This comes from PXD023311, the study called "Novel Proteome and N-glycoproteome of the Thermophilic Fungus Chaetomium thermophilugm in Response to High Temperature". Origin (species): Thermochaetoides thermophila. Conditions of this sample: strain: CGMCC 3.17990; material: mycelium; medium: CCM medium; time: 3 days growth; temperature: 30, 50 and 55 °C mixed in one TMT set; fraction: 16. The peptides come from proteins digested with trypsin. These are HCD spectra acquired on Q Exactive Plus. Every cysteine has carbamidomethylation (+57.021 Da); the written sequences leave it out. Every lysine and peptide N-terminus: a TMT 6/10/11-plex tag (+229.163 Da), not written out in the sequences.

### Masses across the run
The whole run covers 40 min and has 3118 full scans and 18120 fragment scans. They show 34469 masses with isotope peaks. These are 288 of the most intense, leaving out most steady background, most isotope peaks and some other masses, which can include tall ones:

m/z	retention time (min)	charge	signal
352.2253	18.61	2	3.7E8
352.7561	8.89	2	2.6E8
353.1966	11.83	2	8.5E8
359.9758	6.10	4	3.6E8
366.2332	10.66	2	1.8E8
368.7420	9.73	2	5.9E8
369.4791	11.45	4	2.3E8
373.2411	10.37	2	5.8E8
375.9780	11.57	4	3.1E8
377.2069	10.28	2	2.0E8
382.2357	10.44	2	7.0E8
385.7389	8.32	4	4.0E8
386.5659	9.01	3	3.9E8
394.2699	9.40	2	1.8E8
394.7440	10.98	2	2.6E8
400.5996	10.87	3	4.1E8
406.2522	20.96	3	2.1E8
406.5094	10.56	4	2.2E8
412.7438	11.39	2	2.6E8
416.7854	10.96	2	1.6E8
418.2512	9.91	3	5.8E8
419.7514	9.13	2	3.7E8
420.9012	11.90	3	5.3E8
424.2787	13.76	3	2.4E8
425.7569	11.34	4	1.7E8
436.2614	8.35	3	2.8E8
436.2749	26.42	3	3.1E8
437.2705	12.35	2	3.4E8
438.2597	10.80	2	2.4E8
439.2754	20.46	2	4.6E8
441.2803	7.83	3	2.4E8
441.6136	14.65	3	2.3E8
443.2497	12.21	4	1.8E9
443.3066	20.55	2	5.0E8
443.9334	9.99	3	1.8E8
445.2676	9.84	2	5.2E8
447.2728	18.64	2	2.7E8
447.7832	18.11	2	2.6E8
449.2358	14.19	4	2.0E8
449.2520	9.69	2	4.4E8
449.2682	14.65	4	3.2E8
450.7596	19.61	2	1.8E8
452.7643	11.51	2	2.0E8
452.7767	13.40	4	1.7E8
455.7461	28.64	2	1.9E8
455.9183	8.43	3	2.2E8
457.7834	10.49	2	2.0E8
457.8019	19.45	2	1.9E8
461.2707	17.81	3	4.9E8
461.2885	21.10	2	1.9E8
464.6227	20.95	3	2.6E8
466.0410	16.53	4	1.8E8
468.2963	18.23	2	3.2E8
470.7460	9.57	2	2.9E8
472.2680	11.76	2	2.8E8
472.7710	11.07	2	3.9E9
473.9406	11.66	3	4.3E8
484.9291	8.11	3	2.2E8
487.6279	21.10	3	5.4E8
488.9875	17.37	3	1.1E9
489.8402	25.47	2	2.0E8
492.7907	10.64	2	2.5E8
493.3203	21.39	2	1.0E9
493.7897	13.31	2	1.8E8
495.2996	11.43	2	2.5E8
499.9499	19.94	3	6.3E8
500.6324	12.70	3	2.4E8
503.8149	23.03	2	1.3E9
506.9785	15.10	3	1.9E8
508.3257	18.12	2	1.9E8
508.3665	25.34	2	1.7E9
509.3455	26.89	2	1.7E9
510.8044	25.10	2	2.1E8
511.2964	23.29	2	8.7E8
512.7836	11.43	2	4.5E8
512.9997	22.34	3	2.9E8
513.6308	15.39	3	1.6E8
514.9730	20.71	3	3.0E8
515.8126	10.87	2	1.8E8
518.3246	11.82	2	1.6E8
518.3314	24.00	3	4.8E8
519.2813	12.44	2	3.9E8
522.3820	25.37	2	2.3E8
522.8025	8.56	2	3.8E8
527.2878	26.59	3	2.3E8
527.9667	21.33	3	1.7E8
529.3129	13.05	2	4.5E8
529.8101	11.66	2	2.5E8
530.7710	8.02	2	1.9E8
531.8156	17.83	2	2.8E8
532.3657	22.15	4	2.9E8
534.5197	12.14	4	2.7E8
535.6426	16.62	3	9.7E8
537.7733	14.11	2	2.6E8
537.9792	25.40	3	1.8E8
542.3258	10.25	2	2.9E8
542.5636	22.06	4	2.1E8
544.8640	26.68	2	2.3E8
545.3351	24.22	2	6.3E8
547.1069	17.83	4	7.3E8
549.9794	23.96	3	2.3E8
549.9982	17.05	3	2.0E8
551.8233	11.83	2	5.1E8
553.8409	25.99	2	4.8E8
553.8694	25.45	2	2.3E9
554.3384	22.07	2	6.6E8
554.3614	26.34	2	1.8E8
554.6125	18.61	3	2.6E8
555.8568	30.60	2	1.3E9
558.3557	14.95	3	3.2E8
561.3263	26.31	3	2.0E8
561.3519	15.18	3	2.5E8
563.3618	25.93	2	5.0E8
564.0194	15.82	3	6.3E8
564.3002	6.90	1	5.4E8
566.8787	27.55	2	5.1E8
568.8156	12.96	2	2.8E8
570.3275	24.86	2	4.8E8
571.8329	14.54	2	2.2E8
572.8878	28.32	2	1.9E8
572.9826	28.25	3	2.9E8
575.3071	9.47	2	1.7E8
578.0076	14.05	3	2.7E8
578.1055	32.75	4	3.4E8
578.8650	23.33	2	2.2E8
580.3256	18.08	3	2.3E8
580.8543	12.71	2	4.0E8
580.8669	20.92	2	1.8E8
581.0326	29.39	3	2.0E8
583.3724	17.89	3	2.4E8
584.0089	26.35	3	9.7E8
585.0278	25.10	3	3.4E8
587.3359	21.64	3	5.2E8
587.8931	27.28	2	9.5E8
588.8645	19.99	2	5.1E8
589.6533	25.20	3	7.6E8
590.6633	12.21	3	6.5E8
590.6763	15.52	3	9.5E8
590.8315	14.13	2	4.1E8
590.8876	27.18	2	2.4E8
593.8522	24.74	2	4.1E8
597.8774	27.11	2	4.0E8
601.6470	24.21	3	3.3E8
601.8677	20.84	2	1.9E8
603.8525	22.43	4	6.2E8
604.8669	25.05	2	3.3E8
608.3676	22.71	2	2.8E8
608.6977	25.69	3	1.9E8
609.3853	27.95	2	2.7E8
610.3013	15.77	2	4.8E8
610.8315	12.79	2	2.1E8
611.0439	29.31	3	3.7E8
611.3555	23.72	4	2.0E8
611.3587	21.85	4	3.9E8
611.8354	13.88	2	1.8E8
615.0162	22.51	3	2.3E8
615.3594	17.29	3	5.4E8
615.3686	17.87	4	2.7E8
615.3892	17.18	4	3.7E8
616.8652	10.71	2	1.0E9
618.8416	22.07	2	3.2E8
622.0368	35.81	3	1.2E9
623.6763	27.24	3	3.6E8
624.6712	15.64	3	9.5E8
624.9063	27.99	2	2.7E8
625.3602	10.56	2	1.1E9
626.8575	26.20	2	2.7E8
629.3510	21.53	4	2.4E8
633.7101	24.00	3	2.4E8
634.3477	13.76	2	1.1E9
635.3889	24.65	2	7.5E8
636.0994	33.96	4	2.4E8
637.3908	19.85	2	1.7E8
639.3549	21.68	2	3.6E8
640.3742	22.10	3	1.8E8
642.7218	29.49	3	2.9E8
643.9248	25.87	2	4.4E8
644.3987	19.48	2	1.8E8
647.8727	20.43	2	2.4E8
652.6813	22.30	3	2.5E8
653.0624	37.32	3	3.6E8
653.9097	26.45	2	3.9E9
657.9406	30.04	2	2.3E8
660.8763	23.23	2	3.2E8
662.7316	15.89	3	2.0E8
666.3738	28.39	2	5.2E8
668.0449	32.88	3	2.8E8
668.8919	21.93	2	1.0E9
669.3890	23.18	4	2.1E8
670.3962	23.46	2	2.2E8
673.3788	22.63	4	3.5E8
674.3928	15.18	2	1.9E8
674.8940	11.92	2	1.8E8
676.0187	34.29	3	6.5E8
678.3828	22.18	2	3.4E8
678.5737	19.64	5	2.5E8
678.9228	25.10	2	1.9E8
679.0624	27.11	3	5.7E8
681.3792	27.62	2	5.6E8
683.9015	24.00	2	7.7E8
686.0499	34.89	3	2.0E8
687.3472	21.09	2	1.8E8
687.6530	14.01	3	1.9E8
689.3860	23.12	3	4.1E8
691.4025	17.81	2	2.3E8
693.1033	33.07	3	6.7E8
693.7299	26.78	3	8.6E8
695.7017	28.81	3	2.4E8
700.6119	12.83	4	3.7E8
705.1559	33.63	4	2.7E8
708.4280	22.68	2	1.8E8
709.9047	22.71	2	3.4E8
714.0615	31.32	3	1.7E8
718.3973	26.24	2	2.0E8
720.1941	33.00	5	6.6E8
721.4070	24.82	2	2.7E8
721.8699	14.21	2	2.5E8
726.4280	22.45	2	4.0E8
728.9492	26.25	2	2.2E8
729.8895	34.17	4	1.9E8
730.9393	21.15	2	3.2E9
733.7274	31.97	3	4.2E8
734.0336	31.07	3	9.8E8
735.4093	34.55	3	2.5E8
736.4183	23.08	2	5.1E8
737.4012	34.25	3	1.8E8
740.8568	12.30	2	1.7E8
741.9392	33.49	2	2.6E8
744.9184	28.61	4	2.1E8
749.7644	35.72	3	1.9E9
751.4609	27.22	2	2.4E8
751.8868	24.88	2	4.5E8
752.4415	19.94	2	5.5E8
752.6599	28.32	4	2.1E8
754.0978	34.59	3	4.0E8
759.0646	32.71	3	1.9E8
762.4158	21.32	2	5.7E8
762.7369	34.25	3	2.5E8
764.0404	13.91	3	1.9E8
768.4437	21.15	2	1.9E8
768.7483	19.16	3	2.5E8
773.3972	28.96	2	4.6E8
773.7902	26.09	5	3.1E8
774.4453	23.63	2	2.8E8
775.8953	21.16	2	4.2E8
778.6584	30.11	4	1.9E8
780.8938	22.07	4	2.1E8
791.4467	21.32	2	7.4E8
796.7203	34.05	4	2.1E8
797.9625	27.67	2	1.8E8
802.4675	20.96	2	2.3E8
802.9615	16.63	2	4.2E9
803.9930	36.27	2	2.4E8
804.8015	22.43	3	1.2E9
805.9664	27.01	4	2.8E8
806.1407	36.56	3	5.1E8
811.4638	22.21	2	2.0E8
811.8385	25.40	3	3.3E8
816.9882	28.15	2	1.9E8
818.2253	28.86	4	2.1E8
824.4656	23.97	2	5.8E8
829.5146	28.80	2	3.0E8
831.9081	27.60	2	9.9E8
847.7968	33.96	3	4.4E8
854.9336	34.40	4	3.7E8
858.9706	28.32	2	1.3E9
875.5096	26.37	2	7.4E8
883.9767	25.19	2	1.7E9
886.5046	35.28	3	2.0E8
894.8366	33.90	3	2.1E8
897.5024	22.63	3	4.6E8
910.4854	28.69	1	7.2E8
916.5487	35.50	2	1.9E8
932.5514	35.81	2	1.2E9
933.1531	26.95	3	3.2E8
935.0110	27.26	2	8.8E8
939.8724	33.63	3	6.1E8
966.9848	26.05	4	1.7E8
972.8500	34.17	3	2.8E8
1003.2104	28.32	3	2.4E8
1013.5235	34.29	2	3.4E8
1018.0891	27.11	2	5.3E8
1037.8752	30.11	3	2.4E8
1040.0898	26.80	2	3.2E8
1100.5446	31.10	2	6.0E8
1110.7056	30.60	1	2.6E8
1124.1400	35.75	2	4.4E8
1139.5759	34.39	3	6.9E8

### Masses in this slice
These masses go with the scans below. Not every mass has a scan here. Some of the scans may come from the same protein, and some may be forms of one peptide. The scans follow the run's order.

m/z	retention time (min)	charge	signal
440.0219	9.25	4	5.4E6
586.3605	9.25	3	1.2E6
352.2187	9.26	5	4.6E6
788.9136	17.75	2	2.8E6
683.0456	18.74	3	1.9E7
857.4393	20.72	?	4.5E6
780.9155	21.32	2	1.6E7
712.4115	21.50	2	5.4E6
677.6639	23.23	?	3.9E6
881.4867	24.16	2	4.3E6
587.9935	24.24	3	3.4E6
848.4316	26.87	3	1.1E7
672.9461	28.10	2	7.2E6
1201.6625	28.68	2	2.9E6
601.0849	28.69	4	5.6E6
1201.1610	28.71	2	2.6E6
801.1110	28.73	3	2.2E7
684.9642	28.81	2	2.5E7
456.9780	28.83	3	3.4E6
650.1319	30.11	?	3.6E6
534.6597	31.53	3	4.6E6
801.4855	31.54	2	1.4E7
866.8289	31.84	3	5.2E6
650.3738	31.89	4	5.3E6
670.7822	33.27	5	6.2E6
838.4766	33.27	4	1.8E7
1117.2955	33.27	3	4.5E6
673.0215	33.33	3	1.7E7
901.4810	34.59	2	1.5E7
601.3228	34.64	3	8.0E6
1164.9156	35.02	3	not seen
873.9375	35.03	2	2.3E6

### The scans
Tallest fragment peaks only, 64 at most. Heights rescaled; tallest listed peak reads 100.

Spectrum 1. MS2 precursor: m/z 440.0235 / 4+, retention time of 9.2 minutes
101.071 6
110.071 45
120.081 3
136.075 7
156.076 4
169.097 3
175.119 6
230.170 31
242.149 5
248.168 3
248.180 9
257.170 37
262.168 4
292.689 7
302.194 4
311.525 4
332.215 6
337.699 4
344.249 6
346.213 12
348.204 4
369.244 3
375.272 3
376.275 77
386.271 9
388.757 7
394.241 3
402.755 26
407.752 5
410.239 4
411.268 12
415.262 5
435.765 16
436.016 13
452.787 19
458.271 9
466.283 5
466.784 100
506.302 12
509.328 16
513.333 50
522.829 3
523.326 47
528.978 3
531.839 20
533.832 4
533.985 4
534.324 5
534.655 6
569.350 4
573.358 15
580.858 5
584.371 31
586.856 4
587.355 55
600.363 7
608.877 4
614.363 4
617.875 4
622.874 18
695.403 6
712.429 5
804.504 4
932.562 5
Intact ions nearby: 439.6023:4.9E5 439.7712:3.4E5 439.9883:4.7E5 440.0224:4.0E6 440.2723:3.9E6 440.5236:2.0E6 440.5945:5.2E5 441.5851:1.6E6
Identified fragments:
ion	m/z
y1 +K	376.275
y2 +H	513.333
y2++	257.170
y3 +A	584.371
y3++	292.689
y4 +Q	712.429
y7++ +LQL	533.832
y8++ +A	569.350
y9++ +P	617.875
b1 +R	386.271
b2 +H	523.326
b2++	262.168
b4++ +PA	346.213
b5 +L	804.504
b5++	402.755
b6 +Q	932.562
b6++	466.784
b6+++	311.525
b8++ +LQ	587.355
b9++ +A	622.874
y4-NH3	695.403
y4-NH3++	348.204
b2-NH3	506.302
b4-NH3++	337.699
b5-NH3++	394.241
b6-NH3++	458.271
b9-NH3++	614.363
precursor-NH3++++	435.765
int(PA)	169.097
int(LQ)	242.149
int(PALQ)	410.239
immonium Q	101.071
immonium H	110.071
cleaved tag	230.170
precursor-NH3++++ M+1	436.016
ID: RHPALQLQAHK
Posterior probability: 0.99
Source protein: Heat shock protein 70-like protein (CTHT_0015230, G0S1X9, Chaetomium thermophilum)

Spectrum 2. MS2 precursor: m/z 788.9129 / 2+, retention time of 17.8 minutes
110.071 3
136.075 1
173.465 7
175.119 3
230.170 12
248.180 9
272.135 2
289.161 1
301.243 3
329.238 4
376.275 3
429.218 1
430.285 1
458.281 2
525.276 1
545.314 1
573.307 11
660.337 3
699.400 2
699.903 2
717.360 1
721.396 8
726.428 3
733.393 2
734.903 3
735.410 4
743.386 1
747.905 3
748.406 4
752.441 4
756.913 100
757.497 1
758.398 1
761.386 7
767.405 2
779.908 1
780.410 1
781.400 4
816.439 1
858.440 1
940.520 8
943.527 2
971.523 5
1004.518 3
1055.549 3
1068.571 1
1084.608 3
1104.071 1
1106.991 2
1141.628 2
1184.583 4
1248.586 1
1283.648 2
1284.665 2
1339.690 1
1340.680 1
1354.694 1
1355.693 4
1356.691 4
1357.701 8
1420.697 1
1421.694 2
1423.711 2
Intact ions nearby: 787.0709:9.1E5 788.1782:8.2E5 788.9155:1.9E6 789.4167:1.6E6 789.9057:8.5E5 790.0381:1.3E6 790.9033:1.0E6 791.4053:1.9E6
Identified fragments:
ion	m/z
y1 +R	175.119
y2 +N	289.161
y7	816.439
y9 +ST	1004.518
y11 +ED	1248.586
b1 +V	329.238
b2 +E	458.281
b3 +D	573.307
b4 +S	660.337
b5 +T	761.386
b6 +P	858.440
b7 +I	971.523
b8 +L	1084.608
b9 +G	1141.628
y2-NH3	272.135
y4-CH4SO	429.218
y7-CH4SO	752.441
y9-CH4SO	940.520
y10-CH4SO	1055.549
y11-CH4SO	1184.583
a1	301.243
a2	430.285
a3	545.314
a5	733.393
a7	943.527
precursor-CH4SO++	756.913
precursor-H2O++	779.908
cleaved tag	230.170
precursor-H2O++ M+1	780.410
ID: VEDSTPILGM[+15.9949]NR
Posterior probability: 0.99
Source protein: Clathrin heavy chain (CTHT_0072960, G0SHQ1, Chaetomium thermophilum)

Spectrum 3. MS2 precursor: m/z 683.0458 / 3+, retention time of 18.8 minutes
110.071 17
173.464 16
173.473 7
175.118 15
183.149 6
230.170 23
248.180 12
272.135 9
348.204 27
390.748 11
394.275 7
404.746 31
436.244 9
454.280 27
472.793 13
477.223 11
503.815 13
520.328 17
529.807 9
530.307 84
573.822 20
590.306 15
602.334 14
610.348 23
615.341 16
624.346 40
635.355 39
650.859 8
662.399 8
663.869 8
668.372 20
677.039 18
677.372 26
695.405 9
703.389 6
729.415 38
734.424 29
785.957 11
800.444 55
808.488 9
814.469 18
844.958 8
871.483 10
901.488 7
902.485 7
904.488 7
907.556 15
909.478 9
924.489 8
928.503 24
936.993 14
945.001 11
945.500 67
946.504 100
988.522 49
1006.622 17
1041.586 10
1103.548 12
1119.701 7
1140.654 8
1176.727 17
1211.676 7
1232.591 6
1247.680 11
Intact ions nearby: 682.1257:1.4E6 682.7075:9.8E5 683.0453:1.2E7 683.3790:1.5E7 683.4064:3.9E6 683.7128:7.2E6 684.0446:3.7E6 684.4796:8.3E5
Identified fragments:
ion	m/z
y1 +R	175.118
y4 +GMN	477.223
y5 +L	590.306
y6 +I	703.389
y7 +P	800.444
y8 +T	901.488
y9 +S	988.522
y10 +D	1103.548
y11 +E	1232.591
y13++ +KV	844.958
b4++	472.793
b5++ +D	530.307
b6++ +S	573.822
b7 +T	1247.680
b7++	624.346
b9++ +PI	729.415
b10++ +L	785.957
b11++ +G	814.469
y2-NH3	272.135
b5-H2O	1041.586
b7-H2O++	615.341
b8-H2O++	663.869
b13-NH3++	928.503
precursor-H2O+++	677.039
precursor-NH3+++	677.372
cleaved tag	230.170
y8 M+1	902.485
ID: EKVEDSTPILGMNR
Posterior probability: 0.99
Source protein: Clathrin heavy chain (CTHT_0072960, G0SHQ1, Chaetomium thermophilum)

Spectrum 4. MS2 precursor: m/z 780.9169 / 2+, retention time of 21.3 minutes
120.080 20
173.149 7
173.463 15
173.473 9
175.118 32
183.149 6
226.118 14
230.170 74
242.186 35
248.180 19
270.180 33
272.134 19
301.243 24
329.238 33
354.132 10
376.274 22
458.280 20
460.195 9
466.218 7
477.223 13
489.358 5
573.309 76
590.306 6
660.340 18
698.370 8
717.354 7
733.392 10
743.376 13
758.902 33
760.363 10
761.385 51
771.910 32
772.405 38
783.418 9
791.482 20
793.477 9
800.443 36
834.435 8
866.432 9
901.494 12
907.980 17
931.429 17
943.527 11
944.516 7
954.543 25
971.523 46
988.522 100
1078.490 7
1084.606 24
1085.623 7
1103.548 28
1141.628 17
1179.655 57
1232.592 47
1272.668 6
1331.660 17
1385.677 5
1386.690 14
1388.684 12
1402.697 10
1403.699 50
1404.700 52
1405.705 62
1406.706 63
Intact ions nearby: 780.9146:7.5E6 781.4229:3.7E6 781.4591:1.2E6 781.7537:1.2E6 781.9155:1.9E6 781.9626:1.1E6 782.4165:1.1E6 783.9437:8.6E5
Against scan 2, the neutral mass is about 15.99 Da lighter. Shared peaks include that scan's b2, b3, b4, b5, b7, b8, b9 and y1. Moved by the same mass: scan 2's y7 to 800.443, y9 to 988.522, y11 to 1232.592.
Identified fragments:
ion	m/z
y1 +R	175.118
y4 +GMN	477.223
y5 +L	590.306
y7 +PI	800.443
y8 +T	901.494
y9 +S	988.522
y10 +D	1103.548
y11 +E	1232.592
b1 +V	329.238
b2 +E	458.280
b3 +D	573.309
b4 +S	660.340
b5 +T	761.385
b7 +PI	971.523
b8 +L	1084.606
b9 +G	1141.628
b10 +M	1272.668
y2-NH3	272.134
y4-NH3	460.195
y7-NH3	783.418
b5-H2O	743.376
a1	301.243
a5	733.392
a7	943.527
precursor-H2O++	771.910
precursor-NH3++	772.405
cleaved tag	230.170
ID: VEDSTPILGMNR
Posterior probability: 0.99
Source protein: Clathrin heavy chain (CTHT_0072960, G0SHQ1, Chaetomium thermophilum)

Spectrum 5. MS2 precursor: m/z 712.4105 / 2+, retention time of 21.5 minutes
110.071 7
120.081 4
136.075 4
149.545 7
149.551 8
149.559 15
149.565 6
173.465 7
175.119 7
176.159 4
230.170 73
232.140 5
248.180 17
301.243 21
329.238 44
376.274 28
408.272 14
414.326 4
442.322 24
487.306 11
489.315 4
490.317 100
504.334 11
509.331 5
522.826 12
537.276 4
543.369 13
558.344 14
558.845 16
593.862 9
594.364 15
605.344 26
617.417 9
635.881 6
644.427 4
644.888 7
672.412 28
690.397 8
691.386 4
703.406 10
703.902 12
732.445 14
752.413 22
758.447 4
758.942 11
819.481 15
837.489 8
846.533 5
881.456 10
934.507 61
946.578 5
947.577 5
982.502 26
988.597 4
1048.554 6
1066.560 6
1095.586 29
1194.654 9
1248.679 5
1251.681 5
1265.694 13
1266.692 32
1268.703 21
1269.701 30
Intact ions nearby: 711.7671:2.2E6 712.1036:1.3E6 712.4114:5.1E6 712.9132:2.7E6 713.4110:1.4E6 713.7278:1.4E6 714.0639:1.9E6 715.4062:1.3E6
Identified fragments:
ion	m/z
y1 +K	376.274
y2 +N	490.317
y3 +N[+0.9840]	605.344
y4 +F	752.413
y5 +E	881.456
y6 +T	982.502
y7 +I	1095.586
b1 +V	329.238
b2 +I	442.322
b3 +T	543.369
b4 +E	672.412
b5 +F	819.481
b6 +N[+0.9840]	934.507
b7 +N	1048.554
a1	301.243
a2	414.326
precursor-H2O++	703.406
precursor-NH3++	703.902
immonium F	120.081
cleaved tag	230.170
ID: VITEFN[+0.9840]NK
Posterior probability: 0.99
Source protein: Nucleoporin NUP57 (NUP57, G0S0R2, Chaetomium thermophilum)

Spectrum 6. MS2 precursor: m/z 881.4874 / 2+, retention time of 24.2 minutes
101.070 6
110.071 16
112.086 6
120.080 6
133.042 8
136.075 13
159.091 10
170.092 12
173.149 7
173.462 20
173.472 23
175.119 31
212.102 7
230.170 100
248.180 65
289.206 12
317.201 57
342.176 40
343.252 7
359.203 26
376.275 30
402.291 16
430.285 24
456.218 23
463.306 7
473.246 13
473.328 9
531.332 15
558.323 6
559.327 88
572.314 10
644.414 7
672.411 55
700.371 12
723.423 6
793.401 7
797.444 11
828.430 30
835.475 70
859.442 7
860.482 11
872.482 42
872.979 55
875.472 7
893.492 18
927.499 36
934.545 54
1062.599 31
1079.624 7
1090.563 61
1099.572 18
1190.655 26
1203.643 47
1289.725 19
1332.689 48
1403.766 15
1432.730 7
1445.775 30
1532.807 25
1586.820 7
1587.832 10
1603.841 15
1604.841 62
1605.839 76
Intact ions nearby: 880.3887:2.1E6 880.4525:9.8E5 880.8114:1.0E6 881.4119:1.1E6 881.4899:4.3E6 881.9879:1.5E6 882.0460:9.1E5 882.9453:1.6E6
Identified fragments:
ion	m/z
y1 +R	175.119
y3 +PS	359.203
y4 +N	473.246
y5 +V	572.314
y6 +Q	700.371
y7 +Q	828.430
y8 +V	927.499
y9 +Y	1090.563
y10 +I	1203.643
y11 +E	1332.689
y12 +I	1445.775
b1 +S	317.201
b2 +I	430.285
b3 +E	559.327
b4 +I	672.411
b5 +Y	835.475
b6 +V	934.545
b7 +Q	1062.599
b8 +Q	1190.655
b9 +V	1289.725
b10 +N	1403.766
y3-NH3	342.176
y4-NH3	456.218
a1	289.206
a2	402.291
a3	531.332
a4	644.414
precursor-H2O++	872.482
precursor-NH3++	872.979
int(NP)	212.102
immonium Q	101.070
immonium R-NH3	112.086
immonium Y	136.075
cleaved tag	230.170
ID: SIEIYVQQVNPSR
Posterior probability: 0.99
Source protein: Clathrin heavy chain (CTHT_0072960, G0SHQ1, Chaetomium thermophilum)

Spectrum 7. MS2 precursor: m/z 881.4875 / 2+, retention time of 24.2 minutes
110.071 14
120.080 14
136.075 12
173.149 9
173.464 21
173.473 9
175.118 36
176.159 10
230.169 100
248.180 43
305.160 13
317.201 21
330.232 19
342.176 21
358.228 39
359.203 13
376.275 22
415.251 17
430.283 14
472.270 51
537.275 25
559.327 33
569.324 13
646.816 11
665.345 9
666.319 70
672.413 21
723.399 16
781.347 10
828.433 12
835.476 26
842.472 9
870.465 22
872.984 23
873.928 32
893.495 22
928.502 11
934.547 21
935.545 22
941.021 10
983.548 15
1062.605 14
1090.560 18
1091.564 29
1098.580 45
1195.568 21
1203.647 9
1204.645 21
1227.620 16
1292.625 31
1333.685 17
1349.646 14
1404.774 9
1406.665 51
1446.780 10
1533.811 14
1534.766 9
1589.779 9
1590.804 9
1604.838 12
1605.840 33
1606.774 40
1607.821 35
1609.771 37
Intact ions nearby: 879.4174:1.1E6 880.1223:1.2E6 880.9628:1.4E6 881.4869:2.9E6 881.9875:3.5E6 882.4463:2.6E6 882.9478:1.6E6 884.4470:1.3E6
The same precursor as scan 6 and at about the same time. Recurring here: scan 6's b5, b6, b7, y1, y3, y7, y9 and y10.
Identified fragments:
ion	m/z
y1 +R	175.118
y3 +PS	359.203
y7	828.433
y9 +YV	1090.560
y10 +I	1203.647
y12++ +IE	723.399
b1 +S	317.201
b2 +I	430.283
b3 +E	559.327
b4 +I	672.413
b5 +Y	835.476
b6 +V	934.547
b7 +Q	1062.605
y3-NH3	342.176
y9-NH3++	537.275
precursor-NH3++	872.984
immonium Y	136.075
cleaved tag	230.169
b6 M+1	935.545
ID: SIEIYVQQVNPSR
Posterior probability: 0.99
Source protein: Clathrin heavy chain (CTHT_0072960, G0SHQ1, Chaetomium thermophilum)

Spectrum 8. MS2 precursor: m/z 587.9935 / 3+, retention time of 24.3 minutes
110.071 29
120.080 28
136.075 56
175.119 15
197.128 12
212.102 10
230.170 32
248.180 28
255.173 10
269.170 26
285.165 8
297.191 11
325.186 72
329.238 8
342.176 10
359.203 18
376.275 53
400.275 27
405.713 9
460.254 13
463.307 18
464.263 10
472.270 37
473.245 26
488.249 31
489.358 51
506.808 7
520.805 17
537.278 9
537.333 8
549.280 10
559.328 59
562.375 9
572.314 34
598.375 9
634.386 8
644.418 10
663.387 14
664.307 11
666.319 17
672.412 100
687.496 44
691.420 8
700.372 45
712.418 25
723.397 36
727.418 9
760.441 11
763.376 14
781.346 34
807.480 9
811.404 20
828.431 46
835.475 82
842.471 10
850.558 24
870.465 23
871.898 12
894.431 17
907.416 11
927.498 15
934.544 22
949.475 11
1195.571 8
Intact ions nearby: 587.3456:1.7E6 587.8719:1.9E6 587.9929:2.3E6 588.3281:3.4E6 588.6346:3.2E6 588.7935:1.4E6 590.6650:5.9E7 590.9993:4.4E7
The same neutral mass as scan 6, at another charge and at about the same time. The peaks in common include scan 6's b6, y1, y3, y4, y5, y6, y7 and y8.
Identified fragments:
ion	m/z
y1 +R	175.119
y3 +PS	359.203
y4 +N	473.245
y5 +V	572.314
y6 +Q	700.372
y7 +Q	828.431
y8 +V	927.498
b3 +SIE	559.328
b4 +I	672.412
b5 +Y	835.475
b6 +V	934.544
y3-NH3	342.176
y7-NH3	811.404
y7-H2O++	405.713
a4	644.418
a5	807.480
immonium Y	136.075
cleaved tag	230.170
ID: SIEIYVQQVNPSR
Posterior probability: 0.99
Source protein: Clathrin heavy chain (CTHT_0072960, G0SHQ1, Chaetomium thermophilum)
Probable co-eluting peptide: VPTANVSVVDLTCR/3 at m/z 587.32, with y4 549.280, b4 598.375, y5 664.307, b5 712.418, y6 763.376, y8 949.475

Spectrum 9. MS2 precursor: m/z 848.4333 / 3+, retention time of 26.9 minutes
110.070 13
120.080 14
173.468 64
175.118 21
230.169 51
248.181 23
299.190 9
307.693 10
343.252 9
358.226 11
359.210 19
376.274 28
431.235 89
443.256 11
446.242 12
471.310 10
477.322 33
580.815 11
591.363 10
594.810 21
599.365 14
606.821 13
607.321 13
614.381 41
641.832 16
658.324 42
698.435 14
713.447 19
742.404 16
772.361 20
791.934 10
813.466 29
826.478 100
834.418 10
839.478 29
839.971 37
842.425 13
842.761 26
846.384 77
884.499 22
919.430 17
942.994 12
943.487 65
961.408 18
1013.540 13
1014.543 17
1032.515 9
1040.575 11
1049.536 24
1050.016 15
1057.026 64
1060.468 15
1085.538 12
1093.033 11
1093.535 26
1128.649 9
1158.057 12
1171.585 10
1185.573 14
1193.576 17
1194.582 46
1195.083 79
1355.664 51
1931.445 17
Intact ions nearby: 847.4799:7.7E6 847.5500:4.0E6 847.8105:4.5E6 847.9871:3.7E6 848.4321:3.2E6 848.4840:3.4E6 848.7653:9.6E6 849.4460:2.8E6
Identified fragments: nothing assigned
ID: no peptide assigned

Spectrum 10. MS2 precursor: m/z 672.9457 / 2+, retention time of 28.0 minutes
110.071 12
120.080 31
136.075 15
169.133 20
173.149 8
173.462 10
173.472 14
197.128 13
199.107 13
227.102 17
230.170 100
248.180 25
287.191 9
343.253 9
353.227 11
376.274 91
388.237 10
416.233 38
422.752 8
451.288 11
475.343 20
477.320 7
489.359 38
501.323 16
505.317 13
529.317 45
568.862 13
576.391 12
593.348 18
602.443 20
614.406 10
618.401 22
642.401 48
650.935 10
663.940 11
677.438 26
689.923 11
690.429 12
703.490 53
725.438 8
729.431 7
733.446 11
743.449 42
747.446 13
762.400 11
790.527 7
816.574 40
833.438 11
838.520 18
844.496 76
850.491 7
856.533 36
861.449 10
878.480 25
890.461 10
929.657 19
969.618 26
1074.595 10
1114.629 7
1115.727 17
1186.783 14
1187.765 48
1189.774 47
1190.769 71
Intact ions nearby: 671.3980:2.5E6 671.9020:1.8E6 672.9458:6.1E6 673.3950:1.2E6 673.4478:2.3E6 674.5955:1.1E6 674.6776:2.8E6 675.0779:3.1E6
Identified fragments:
ion	m/z
y1 +K	376.274
y2 +L	489.359
y3 +I	602.443
y4 +T	703.490
y5 +I	816.574
y6 +I	929.657
b1 +G	287.191
b2 +E	416.233
b3 +I	529.317
b4 +I	642.401
b5 +T	743.449
b6 +I	856.533
b7 +L	969.618
b5-H2O	725.438
b6-H2O	838.520
a2	388.237
a3	501.323
a4	614.406
precursor-H2O++	663.940
cleaved tag	230.170
ID: GEIITILK
Posterior probability: 0.99
Source protein: Putative LAS seventeen-binding protein (CTHT_0044180, G0S914, Chaetomium thermophilum)

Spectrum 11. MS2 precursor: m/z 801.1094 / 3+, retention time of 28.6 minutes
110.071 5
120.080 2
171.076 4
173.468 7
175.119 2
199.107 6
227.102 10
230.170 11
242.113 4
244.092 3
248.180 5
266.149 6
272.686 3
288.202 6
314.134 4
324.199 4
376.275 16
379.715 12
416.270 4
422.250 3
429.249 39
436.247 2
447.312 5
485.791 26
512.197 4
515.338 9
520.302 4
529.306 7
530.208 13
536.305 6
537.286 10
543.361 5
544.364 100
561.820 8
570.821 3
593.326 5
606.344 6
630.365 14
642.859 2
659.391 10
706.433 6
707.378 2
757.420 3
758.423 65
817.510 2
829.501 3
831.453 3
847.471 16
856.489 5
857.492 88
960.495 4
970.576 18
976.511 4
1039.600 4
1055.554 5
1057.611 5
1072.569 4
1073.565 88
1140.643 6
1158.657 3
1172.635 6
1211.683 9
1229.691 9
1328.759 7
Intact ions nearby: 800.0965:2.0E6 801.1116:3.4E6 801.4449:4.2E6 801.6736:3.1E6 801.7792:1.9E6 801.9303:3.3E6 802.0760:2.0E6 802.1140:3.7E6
Identified fragments:
ion	m/z
y1 +K	376.275
y2 +A	447.312
y3 +P	544.364
y3++	272.686
y4 +D	659.391
y6 +ST	847.471
y7 +E	976.511
y8 +P	1073.565
y8++	537.286
y9 +V	1172.635
b2 +SV	416.270
b3 +V	515.338
b4 +D	630.365
b5 +Q	758.423
b6 +V	857.492
b7 +I	970.576
b8 +S	1057.611
b9 +T	1158.657
b10 +A	1229.691
b11 +V	1328.759
y8-H2O	1055.554
y12-H2O++	707.378
b8-H2O	1039.600
b9-H2O	1140.643
b10-H2O	1211.683
a6	829.501
int(PE-CO)	199.107
int(PE)	227.102
int(DQ)	244.092
int(PES)	314.134
int(PESTD)	530.208
cleaved tag	230.170
ID: SVVDQVISTAVPESTDPAK
Posterior probability: 0.99
Source protein: Clathrin heavy chain (CTHT_0072960, G0SHQ1, Chaetomium thermophilum)

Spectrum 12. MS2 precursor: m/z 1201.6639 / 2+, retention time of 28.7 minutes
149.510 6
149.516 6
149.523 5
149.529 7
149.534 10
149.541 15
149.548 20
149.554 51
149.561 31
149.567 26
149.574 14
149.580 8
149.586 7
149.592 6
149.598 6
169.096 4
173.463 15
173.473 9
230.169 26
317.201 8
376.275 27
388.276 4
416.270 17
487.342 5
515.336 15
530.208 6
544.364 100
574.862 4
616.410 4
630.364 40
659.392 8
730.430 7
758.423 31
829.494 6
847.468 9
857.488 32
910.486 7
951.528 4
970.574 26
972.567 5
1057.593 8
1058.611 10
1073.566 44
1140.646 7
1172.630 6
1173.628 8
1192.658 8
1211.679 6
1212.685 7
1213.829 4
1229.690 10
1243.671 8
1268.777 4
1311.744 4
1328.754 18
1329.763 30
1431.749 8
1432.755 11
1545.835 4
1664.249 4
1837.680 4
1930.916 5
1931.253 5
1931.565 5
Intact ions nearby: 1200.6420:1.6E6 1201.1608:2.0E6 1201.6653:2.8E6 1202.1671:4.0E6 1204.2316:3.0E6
Identified fragments:
ion	m/z
y1 +K	376.275
y3 +PA	544.364
y4 +D	659.392
y6 +ST	847.468
y8 +PE	1073.566
y9 +V	1172.630
y10 +A	1243.671
y12 +ST	1431.749
b1 +S	317.201
b2 +V	416.270
b3 +V	515.336
b4 +D	630.364
b5 +Q	758.423
b6 +V	857.488
b7 +I	970.574
b10 +STA	1229.690
b11 +V	1328.754
b9-H2O	1140.646
b10-H2O	1211.679
b11-NH3	1311.744
a2	388.276
a3	487.342
a5	730.430
a6	829.494
precursor-NH3++	1192.658
int(PA)	169.096
int(PESTD)	530.208
cleaved tag	230.169
y9 M+1	1173.628
b10-H2O M+1	1212.685
b11 M+1	1329.763
y12 M+1	1432.755
ID: SVVDQVISTAVPESTDPAK at M+1
Posterior probability: 0.99
Source protein: Clathrin heavy chain (CTHT_0072960, G0SHQ1, Chaetomium thermophilum)

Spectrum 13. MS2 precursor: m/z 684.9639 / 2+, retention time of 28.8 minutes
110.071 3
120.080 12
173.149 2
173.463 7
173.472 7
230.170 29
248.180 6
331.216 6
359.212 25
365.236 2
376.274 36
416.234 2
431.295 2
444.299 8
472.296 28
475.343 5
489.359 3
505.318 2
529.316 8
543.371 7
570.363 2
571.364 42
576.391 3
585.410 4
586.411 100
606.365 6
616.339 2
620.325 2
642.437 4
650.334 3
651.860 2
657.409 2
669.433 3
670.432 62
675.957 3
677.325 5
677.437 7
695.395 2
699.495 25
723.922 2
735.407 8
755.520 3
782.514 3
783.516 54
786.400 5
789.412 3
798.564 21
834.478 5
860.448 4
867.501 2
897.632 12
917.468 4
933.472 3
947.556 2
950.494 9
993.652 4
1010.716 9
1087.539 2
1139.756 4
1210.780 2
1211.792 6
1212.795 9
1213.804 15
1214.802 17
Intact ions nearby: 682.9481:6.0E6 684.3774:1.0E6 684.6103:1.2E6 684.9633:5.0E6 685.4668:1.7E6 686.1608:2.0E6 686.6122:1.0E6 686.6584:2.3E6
Identified fragments:
ion	m/z
y1 +K	376.274
y2 +I	489.359
y3 +P	586.411
y4 +I	699.495
y5 +V	798.564
y6 +V	897.632
y7 +L	1010.716
b1 +E	359.212
b2 +L	472.296
b3 +V	571.364
b4 +V	670.432
b5 +I	783.516
b7 +PI	993.652
a1	331.216
a2	444.299
a3	543.371
a4	642.437
a5	755.520
precursor-H2O++	675.957
cleaved tag	230.170
ID: ELVVIPIK
Posterior probability: 0.99
Source protein: Heat shock protein 70-like protein (CTHT_0015230, G0S1X9, Chaetomium thermophilum)

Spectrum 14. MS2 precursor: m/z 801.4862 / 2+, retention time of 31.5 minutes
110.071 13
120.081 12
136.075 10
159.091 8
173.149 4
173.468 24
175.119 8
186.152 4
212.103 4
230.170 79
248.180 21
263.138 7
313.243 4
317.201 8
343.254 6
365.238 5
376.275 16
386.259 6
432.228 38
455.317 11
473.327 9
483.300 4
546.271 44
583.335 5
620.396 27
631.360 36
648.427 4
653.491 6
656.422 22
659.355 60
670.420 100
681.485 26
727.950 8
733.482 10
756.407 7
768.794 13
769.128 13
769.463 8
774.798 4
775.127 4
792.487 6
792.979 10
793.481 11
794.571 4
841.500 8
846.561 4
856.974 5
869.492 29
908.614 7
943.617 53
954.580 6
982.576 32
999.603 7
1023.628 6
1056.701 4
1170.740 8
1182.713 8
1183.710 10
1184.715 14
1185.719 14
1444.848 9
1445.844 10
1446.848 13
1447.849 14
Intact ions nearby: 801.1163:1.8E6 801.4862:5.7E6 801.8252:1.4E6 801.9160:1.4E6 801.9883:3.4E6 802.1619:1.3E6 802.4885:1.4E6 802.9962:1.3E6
Identified fragments:
ion	m/z
y2 +PF	263.138
y3 +K	620.396
y4 +I	733.482
y5 +L	846.561
y6 +P	943.617
y7 +L	1056.701
y8 +N	1170.740
b1 +S	317.201
b2 +D	432.228
b3 +N	546.271
b4 +L	659.355
b5 +P	756.407
b6 +L	869.492
b7 +I	982.576
b8++ +K	670.420
a4	631.360
a6	841.500
a7	954.580
precursor-H2O++	792.487
precursor-NH3++	792.979
int(KP)	455.317
int(PLIK)	681.485
immonium F	120.081
cleaved tag	230.170
precursor-NH3++ M+1	793.481
ID: SDNLPLIKPF
Posterior probability: 0.99
Source protein: Clathrin heavy chain (CTHT_0072960, G0SHQ1, Chaetomium thermophilum)

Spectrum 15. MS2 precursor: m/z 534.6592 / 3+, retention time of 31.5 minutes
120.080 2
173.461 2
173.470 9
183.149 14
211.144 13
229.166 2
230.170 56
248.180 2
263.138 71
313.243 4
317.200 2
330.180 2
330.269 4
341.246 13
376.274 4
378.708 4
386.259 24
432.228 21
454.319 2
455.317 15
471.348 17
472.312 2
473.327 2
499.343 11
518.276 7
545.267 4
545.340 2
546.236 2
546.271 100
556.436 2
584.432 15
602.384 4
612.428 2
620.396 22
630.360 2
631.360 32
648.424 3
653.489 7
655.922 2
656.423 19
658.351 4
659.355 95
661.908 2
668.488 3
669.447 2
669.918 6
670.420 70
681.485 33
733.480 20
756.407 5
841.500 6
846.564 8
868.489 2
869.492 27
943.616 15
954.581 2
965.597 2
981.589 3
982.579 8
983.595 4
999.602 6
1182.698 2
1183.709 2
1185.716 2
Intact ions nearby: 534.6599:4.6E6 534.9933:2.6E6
The same neutral mass as scan 14, at another charge and at about the same time. The peaks in common include that scan's b6, b7, b8++, y2, y3, y4, y5 and y6.
Identified fragments:
ion	m/z
y2 +PF	263.138
y3 +K	620.396
y4 +I	733.480
y5 +L	846.564
y6 +P	943.616
y6++	472.312
b1 +S	317.200
b2 +D	432.228
b3 +N	546.271
b4 +L	659.355
b5 +P	756.407
b6 +L	869.492
b7 +I	982.579
b8++ +K	670.420
y3-H2O	602.384
b8-NH3++	661.908
a3	518.276
a4	631.360
a6	841.500
a7	954.581
int(LP-CO)	183.149
int(LP)	211.144
int(KP)	455.317
int(IK)	471.348
int(LIK)	584.432
int(PLIK)	681.485
immonium F	120.080
cleaved tag	230.170
ID: SDNLPLIKPF
Posterior probability: 0.99
Source protein: Clathrin heavy chain (CTHT_0072960, G0SHQ1, Chaetomium thermophilum)

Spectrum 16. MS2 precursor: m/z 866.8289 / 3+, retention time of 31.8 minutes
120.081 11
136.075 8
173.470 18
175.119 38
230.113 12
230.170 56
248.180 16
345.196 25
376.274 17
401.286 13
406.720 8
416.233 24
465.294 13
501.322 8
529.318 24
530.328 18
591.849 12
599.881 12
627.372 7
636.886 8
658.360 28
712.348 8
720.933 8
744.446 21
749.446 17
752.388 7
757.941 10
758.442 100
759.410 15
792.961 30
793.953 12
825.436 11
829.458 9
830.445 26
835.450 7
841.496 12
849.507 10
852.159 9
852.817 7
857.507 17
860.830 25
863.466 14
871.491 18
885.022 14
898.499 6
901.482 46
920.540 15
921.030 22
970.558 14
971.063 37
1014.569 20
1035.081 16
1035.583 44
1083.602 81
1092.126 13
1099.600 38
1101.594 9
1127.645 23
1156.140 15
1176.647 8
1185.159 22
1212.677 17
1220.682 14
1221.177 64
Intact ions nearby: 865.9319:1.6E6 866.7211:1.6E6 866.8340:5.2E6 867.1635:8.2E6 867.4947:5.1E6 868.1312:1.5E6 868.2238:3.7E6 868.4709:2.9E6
Identified fragments:
ion	m/z
y1 +R	175.119
y3 +LL	401.286
y4 +E	530.328
y6 +VE	758.442
y7 +V	857.507
y9 +PE	1083.602
y10++ +K	720.933
y11++ +G	749.446
y12++ +S	792.961
y13++ +I	849.507
y14++ +A	885.022
y15++ +A	920.540
y16++ +T	971.063
y17++ +E	1035.583
y18++ +I	1092.126
y19++ +A	1127.645
b1 +D	345.196
b2 +A	416.233
b3 +I	529.318
b4 +E	658.360
b5 +T	759.410
b6 +A	830.445
b7 +A	901.482
b8 +I	1014.569
b9 +S	1101.594
b13++	871.491
b14++ +V	921.030
b15++ +V	970.558
b16++ +E	1035.081
b17++ +E	1099.600
b18++ +L	1156.140
b19++ +L	1212.677
a3	501.322
precursor-H2O+++	860.830
cleaved tag	230.170
ID: DAIETAAISGKPEVVEELLR
Posterior probability: 0.99
Source protein: Clathrin heavy chain (CTHT_0072960, G0SHQ1, Chaetomium thermophilum)

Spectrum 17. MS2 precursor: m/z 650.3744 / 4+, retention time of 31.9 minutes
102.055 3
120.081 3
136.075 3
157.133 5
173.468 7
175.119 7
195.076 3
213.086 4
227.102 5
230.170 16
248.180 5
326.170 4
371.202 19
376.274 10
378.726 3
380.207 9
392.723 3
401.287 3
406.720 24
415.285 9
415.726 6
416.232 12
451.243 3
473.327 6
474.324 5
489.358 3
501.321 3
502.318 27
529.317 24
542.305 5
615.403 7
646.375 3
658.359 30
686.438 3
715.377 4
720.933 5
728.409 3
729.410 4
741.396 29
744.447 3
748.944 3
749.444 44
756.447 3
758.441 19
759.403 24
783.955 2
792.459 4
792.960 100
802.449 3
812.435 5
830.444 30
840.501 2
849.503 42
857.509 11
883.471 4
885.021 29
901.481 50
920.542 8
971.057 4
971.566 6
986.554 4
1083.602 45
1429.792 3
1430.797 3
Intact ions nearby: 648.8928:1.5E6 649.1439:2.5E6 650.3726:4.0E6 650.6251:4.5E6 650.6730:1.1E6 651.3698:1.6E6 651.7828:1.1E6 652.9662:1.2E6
Same neutral mass as scan 16, in a different charge state and at about the same time. The peaks in common include that scan's y9, y10++, y11++, y12++, y13++, y14++, y15++ and y16++.
Identified fragments:
ion	m/z
y1 +R	175.119
y3 +LL	401.287
y6 +VEE	758.441
y7 +V	857.509
y8 +E	986.554
y9 +P	1083.602
y9++	542.305
y10++ +K	720.933
y11++ +G	749.444
y12++ +S	792.960
y13++ +I	849.503
y14++ +A	885.021
y15++ +A	920.542
y16++ +T	971.057
b2 +DA	416.232
b3 +I	529.317
b4 +E	658.359
b5 +T	759.403
b6 +A	830.444
b7 +A	901.481
y12-H2O++	783.955
y13-H2O++	840.501
b5-H2O	741.396
b6-H2O	812.435
b7-H2O	883.471
a3	501.321
a6	802.449
int(PE)	227.102
int(PEV)	326.170
int(GK)	415.285
int(SGK)	502.318
int(ISGK)	615.403
immonium E	102.055
cleaved tag	230.170
y16++ M+1	971.566
ID: DAIETAAISGKPEVVEELLR
Posterior probability: 0.99
Source protein: Clathrin heavy chain (CTHT_0072960, G0SHQ1, Chaetomium thermophilum)

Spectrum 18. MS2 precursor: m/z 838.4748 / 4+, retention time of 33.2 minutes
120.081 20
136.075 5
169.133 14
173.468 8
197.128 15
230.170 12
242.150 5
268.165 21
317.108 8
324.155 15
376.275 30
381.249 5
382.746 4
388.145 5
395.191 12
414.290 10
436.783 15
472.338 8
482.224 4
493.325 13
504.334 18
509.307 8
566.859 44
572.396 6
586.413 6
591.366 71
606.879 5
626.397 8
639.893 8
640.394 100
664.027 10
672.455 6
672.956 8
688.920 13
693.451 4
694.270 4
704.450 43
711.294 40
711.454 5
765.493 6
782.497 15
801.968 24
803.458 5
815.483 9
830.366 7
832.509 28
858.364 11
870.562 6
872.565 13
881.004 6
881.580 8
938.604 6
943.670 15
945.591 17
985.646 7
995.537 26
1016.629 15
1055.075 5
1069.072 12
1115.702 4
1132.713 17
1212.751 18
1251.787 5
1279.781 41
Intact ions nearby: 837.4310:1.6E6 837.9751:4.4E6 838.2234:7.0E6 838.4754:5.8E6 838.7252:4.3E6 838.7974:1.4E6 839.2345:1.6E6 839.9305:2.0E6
Identified fragments:
ion	m/z
y1 +K	376.275
y2 +Q	504.334
y3 +S	591.366
y4 +I	704.450
y5 +Q	832.509
y6 +L	945.591
y7 +A	1016.629
y8 +V	1115.702
y9 +P	1212.751
y9++	606.879
b4	872.565
b4++	436.783
b5 +I	985.646
b5++	493.325
b6 +F	1132.713
b6++	566.859
b7 +F	1279.781
b7++	640.394
b8++ +P	688.920
b10++ +PE	801.968
b12++ +AS	881.004
b14++ +ND	995.537
b15++ +F	1069.072
y5-NH3	815.483
a7	1251.787
int(PV-CO)	169.133
int(PV)	197.128
int(LQ)	242.150
int(PVA)	268.165
int(SND)	317.108
int(PPE)	324.155
int(PVAL)	381.249
int(ASND)	388.145
int(PPEA)	395.191
int(PPEAS)	482.224
int(PVALQ)	509.307
immonium F	120.081
cleaved tag	230.170
ID: KAVDIFFPPEASNDFPVALQISQK at M+2
Posterior probability: 0.99
Source protein: Clathrin heavy chain (CTHT_0072960, G0SHQ1, Chaetomium thermophilum)

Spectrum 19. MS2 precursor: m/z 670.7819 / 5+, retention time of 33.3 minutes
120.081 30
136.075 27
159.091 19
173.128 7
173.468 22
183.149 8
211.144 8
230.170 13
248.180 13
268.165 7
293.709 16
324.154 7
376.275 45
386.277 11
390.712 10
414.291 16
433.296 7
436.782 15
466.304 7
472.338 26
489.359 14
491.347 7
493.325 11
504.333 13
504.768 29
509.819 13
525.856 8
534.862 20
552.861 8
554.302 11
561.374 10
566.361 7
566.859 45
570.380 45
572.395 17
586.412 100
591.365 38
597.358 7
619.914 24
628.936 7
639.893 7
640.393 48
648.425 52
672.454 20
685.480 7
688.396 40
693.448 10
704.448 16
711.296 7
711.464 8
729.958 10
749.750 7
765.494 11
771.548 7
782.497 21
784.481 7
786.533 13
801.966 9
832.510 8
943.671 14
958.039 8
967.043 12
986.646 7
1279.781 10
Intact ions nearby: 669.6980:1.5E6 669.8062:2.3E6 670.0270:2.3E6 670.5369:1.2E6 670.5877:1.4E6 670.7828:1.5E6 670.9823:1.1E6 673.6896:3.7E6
Identified fragments:
ion	m/z
y1 +K	376.275
y2 +Q	504.333
y3 +S	591.365
y4 +I	704.448
y5 +Q	832.510
b4++	436.782
b5++ +I	493.325
b6++ +F	566.859
b7 +F	1279.781
b7++	640.393
b10++ +PPE	801.966
int(PVA)	268.165
int(PPE)	324.154
immonium F	120.081
cleaved tag	230.170
ID: KAVDIFFPPEASNDFPVALQISQK at M+1
Posterior probability: 0.90
Source protein: Clathrin heavy chain (CTHT_0072960, G0SHQ1, Chaetomium thermophilum)

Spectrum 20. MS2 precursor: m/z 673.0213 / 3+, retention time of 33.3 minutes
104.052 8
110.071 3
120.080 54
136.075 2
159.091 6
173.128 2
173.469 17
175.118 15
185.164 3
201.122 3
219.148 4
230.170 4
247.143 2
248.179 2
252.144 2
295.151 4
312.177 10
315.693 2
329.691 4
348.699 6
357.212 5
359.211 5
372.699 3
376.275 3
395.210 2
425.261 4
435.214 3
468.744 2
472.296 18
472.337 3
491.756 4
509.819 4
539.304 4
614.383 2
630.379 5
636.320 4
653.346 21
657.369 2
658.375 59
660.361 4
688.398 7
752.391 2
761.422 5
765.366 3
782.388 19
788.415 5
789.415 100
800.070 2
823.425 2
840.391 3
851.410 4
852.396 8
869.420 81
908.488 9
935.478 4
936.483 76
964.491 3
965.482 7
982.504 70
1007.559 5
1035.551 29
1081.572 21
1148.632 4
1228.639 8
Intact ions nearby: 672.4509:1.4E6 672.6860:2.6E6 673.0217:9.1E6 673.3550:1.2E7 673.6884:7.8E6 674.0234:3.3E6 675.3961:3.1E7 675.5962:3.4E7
Identified fragments:
ion	m/z
y1 +R	175.118
y2 +H	312.177
y3 +I	425.261
y4 +N	539.304
y5 +N	653.346
y6 +E	782.388
y7 +S	869.420
y7++	435.214
y8 +L	982.504
y8++	491.756
y9 +V	1081.572
y10 +F	1228.639
b1 +E	359.211
b2 +L	472.296
b3 +W	658.375
b4 +M	789.415
b5 +F	936.483
b6 +V	1035.551
b7 +L	1148.632
y2-NH3	295.151
y5-NH3	636.320
y6-NH3	765.366
y7-H2O	851.410
y7-NH3	852.396
y8-H2O	964.491
y8-NH3	965.482
a3	630.379
a4	761.422
a5	908.488
a6	1007.559
int(LS-CO)	173.128
int(LS)	201.122
int(FV-CO)	219.148
int(FV)	247.143
immonium M	104.052
immonium H	110.071
immonium F	120.080
immonium W	159.091
cleaved tag	230.170
ID: ELWMFVLSENNIHR
Posterior probability: 0.99
Source protein: Clathrin heavy chain (CTHT_0072960, G0SHQ1, Chaetomium thermophilum)

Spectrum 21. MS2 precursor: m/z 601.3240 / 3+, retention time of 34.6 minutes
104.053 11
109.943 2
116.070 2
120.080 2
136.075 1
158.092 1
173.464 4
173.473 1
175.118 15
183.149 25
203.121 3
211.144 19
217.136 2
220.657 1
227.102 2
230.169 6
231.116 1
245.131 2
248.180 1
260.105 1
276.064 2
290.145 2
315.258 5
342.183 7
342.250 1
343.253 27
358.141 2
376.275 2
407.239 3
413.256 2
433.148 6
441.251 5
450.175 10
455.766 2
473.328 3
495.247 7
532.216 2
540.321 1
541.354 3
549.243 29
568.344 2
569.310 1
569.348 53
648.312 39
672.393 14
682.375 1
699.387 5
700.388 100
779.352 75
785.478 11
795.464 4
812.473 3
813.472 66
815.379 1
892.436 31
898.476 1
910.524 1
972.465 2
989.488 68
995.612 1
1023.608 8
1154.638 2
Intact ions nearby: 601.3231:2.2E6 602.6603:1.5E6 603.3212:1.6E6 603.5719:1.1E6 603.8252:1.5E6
Identified fragments:
ion	m/z
y1 +R	175.118
y2 +D	290.145
y3 +C	450.175
y4 +V	549.243
y5 +V	648.312
y6 +M	779.352
y7 +L	892.436
y8 +P	989.488
y8++	495.247
b1 +L	343.253
b3 +PE	569.348
b4 +M	700.388
b5 +L	813.472
b6 +P	910.524
b7 +L	1023.608
b8 +M	1154.638
y1-NH3	158.092
y3-NH3	433.148
y4-NH3	532.216
y8-NH3	972.465
b4-H2O	682.375
b5-H2O	795.464
a1	315.258
a3	541.354
a4	672.393
a5	785.478
a7	995.612
int(LP-CO)	183.149
int(MV-CO)	203.121
int(LP)	211.144
int(ML-CO)	217.136
int(PE)	227.102
int(MV)	231.116
int(ML)	245.131
int(VC)	260.105
int(CD)	276.064
int(MLP)	342.183
int(PEM)	358.141
int(PLMV)	441.251
int(PLMVV)	540.321
immonium M	104.053
cleaved tag	230.169
ID: LPEMLPLMVVCDR
Posterior probability: 0.99
Source protein: Clathrin heavy chain (CTHT_0072960, G0SHQ1, Chaetomium thermophilum)

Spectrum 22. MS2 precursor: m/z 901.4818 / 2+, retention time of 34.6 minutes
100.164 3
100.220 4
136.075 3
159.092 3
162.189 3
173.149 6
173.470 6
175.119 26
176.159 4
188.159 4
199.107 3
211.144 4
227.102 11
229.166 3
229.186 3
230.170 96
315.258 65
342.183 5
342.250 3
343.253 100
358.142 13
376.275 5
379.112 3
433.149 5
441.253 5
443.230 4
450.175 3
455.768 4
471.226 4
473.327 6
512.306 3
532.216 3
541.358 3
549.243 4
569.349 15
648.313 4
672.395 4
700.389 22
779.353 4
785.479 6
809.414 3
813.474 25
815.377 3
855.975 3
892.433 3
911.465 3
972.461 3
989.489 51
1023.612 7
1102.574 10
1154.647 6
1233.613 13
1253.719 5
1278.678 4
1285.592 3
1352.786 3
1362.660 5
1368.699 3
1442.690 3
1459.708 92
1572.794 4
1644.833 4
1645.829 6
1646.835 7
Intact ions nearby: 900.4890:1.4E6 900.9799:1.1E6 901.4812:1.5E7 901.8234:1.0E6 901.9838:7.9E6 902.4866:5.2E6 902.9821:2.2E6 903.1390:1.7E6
The same neutral mass as scan 21, at another charge and at about the same time. Shared peaks include scan 21's b8, y1, y3, y4, y5, y6, y7 and y8.
Identified fragments:
ion	m/z
y1 +R	175.119
y3 +CD	450.175
y4 +V	549.243
y5 +V	648.313
y6 +M	779.353
y7 +L	892.433
y8 +P	989.489
y9 +L	1102.574
y10 +M	1233.613
y11 +E	1362.660
y12 +P	1459.708
b1 +L	343.253
b3 +PE	569.349
b4 +M	700.389
b5 +L	813.474
b7 +PL	1023.612
b8 +M	1154.647
b9 +V	1253.719
b10 +V	1352.786
y3-NH3	433.149
y4-NH3	532.216
y8-NH3	972.461
y12-NH3	1442.690
a1	315.258
a3	541.358
a4	672.395
a5	785.479
int(PE-CO)	199.107
int(LP)	211.144
int(PE)	227.102
int(MLP)	342.183
int(PEM)	358.142
int(PLMV)	441.253
int(PEML)	471.226
cleaved tag	230.170
ID: LPEMLPLMVVCDR
Posterior probability: 0.99
Source protein: Clathrin heavy chain (CTHT_0072960, G0SHQ1, Chaetomium thermophilum)

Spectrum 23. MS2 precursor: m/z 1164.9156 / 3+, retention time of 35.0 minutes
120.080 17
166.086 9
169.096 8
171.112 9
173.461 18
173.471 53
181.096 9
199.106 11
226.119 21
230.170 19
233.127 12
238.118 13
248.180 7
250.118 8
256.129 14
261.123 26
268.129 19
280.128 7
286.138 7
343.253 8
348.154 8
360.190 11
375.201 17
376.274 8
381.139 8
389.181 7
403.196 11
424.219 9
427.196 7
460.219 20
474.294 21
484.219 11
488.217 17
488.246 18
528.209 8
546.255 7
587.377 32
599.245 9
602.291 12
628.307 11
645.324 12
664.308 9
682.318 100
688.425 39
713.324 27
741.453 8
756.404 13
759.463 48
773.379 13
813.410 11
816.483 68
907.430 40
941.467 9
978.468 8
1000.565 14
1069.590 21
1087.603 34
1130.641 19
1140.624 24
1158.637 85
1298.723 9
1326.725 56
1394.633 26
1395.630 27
Identified fragments:
ion	m/z
y1 +F	166.086
y3 +GG	280.128
y4 +F	427.196
y5 +G	484.219
y7 +PT	682.318
y9 +PQ	907.430
y10 +A	978.468
y14	1394.633
b1 +L	343.253
b2 +M	474.294
b3 +I	587.377
b4 +T	688.425
b5 +A	759.463
b6 +G	816.483
b8 +PS	1000.565
b9 +S	1087.603
b10 +A	1158.637
b12 +PA	1326.725
y7-H2O	664.308
b5-H2O	741.453
b9-H2O	1069.590
b10-H2O	1140.624
a10	1130.641
a12	1298.723
int(AP)	169.096
int(PT-CO)	171.112
int(PT-H2O)	181.096
int(PT)	199.106
int(QP)	226.119
int(PY-CO)	233.127
int(SAP-H2O)	238.118
int(SAP)	256.129
int(PY)	261.123
int(PTS-H2O)	268.129
int(PTS)	286.138
int(SPY)	348.154
int(PYV)	360.190
int(PTGF)	403.196
int(PQPT)	424.219
int(PTGFG)	460.219
int(PYVQ)	488.246
int(PTSPY)	546.255
int(PQPTGF)	628.307
int(PTSPYV)	645.324
immonium F	120.080
cleaved tag	230.170
y14 M+1	1395.630
ID: LMITAGPSSAPAPTSPYVQPN[+0.9840]GFAPQPTGFGGF
Posterior probability: 0.90
Source protein: Clathrin heavy chain (CTHT_0072960, G0SHQ1, Chaetomium thermophilum)

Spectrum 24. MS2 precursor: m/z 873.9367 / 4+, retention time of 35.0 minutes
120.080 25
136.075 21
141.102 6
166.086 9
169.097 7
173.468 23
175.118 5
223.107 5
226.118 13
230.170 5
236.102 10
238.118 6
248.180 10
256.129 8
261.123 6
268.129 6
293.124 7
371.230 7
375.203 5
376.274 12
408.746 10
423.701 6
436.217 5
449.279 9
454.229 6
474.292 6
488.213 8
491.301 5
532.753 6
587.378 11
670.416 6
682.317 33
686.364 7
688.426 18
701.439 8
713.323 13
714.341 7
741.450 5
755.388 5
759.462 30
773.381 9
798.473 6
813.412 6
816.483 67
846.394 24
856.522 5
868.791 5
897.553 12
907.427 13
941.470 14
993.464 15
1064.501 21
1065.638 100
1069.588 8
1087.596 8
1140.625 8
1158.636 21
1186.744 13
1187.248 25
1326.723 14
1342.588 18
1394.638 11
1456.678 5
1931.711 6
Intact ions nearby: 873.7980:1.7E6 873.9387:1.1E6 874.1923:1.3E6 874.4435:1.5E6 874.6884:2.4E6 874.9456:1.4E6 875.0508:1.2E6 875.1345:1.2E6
Same neutral mass as scan 23, in a different charge state and at about the same time. Shared peaks include scan 23's b6, b9, b10, b12, y1, y7, y9 and y14.
Identified fragments:
ion	m/z
y1 +F	166.086
y2 +G	223.107
y7	682.317
y9 +PQ	907.427
y14	1394.638
b2 +LM	474.292
b3 +I	587.378
b4 +T	688.426
b5 +A	759.462
b6 +G	816.483
b9 +PSS	1087.596
b10 +A	1158.636
b12 +PA	1326.723
b4-H2O	670.416
b5-H2O	741.450
b6-H2O	798.473
b9-H2O	1069.588
b10-H2O	1140.625
int(AGP)	226.118
int(SAP-H2O)	238.118
int(SAP)	256.129
int(PAPTS)	454.229
int(PN[+0.9840]GFA)	488.213
immonium F	120.080
immonium Y	136.075
cleaved tag	230.170
ID: LMITAGPSSAPAPTSPYVQPN[+0.9840]GFAPQPTGFGGF
Posterior probability: 0.90
Source protein: Clathrin heavy chain (CTHT_0072960, G0SHQ1, Chaetomium thermophilum)

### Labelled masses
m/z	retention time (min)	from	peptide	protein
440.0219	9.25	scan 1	RHPALQLQAHK	Heat shock protein 70-like protein (G0S1X9)
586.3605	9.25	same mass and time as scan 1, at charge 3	RHPALQLQAHK	Heat shock protein 70-like protein (G0S1X9)
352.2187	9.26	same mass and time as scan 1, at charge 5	RHPALQLQAHK	Heat shock protein 70-like protein (G0S1X9)
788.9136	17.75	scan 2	VEDSTPILGM[+15.9949]NR	Clathrin heavy chain (G0SHQ1)
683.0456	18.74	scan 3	EKVEDSTPILGMNR	Clathrin heavy chain (G0SHQ1)
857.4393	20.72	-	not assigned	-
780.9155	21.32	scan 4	VEDSTPILGMNR	Clathrin heavy chain (G0SHQ1)
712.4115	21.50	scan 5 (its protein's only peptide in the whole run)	VITEFN[+0.9840]NK	NUP57 (rests on one peptide)
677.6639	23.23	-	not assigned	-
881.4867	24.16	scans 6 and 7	SIEIYVQQVNPSR	Clathrin heavy chain (G0SHQ1)
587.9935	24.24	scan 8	SIEIYVQQVNPSR	Clathrin heavy chain (G0SHQ1)
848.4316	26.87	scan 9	not assigned	-
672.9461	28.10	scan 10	GEIITILK	Putative LAS seventeen-binding protein (G0S914)
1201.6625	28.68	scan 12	SVVDQVISTAVPESTDPAK at M+1	Clathrin heavy chain (G0SHQ1)
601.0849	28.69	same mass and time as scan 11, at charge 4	SVVDQVISTAVPESTDPAK	Clathrin heavy chain (G0SHQ1)
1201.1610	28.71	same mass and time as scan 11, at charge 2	SVVDQVISTAVPESTDPAK	Clathrin heavy chain (G0SHQ1)
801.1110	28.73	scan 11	SVVDQVISTAVPESTDPAK	Clathrin heavy chain (G0SHQ1)
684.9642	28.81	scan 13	ELVVIPIK	Heat shock protein 70-like protein (G0S1X9)
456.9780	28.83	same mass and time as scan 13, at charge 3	ELVVIPIK	Heat shock protein 70-like protein (G0S1X9)
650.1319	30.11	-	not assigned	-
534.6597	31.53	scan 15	SDNLPLIKPF	Clathrin heavy chain (G0SHQ1)
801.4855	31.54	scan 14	SDNLPLIKPF	Clathrin heavy chain (G0SHQ1)
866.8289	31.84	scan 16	DAIETAAISGKPEVVEELLR	Clathrin heavy chain (G0SHQ1)
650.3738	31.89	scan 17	DAIETAAISGKPEVVEELLR	Clathrin heavy chain (G0SHQ1)
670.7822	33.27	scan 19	KAVDIFFPPEASNDFPVALQISQK at M+1	Clathrin heavy chain (G0SHQ1)
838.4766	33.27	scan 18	KAVDIFFPPEASNDFPVALQISQK at M+2	Clathrin heavy chain (G0SHQ1)
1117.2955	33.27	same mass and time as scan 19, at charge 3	KAVDIFFPPEASNDFPVALQISQK at M+1	Clathrin heavy chain (G0SHQ1)
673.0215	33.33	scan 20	ELWMFVLSENNIHR	Clathrin heavy chain (G0SHQ1)
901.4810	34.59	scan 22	LPEMLPLMVVCDR	Clathrin heavy chain (G0SHQ1)
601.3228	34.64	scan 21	LPEMLPLMVVCDR	Clathrin heavy chain (G0SHQ1)
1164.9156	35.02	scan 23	LMITAGPSSAPAPTSPYVQPN[+0.9840]GFAPQPTGFGGF	Clathrin heavy chain (G0SHQ1)
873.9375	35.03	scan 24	LMITAGPSSAPAPTSPYVQPN[+0.9840]GFAPQPTGFGGF	Clathrin heavy chain (G0SHQ1)

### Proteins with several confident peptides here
- Scans 1 and 13: 2 peptides of Heat shock protein 70-like protein (CTHT_0015230, G0S1X9, Chaetomium thermophilum). These scans cover residues 122-132 and 656-663 of its 1037 residues.
- Scans 2, 3, 4, 6, 7, 8, 11, 12, 14, 15, 16, 17, 18, 19, 20, 21, 22, 23 and 24: 10 peptides of Clathrin heavy chain (CTHT_0072960, G0SHQ1, Chaetomium thermophilum). These scans cover residues 250-273, 775-787, 806-818, 962-975, 977-995, 1450-1459, 1544-1563 and 1636-1682 of its 1682 residues.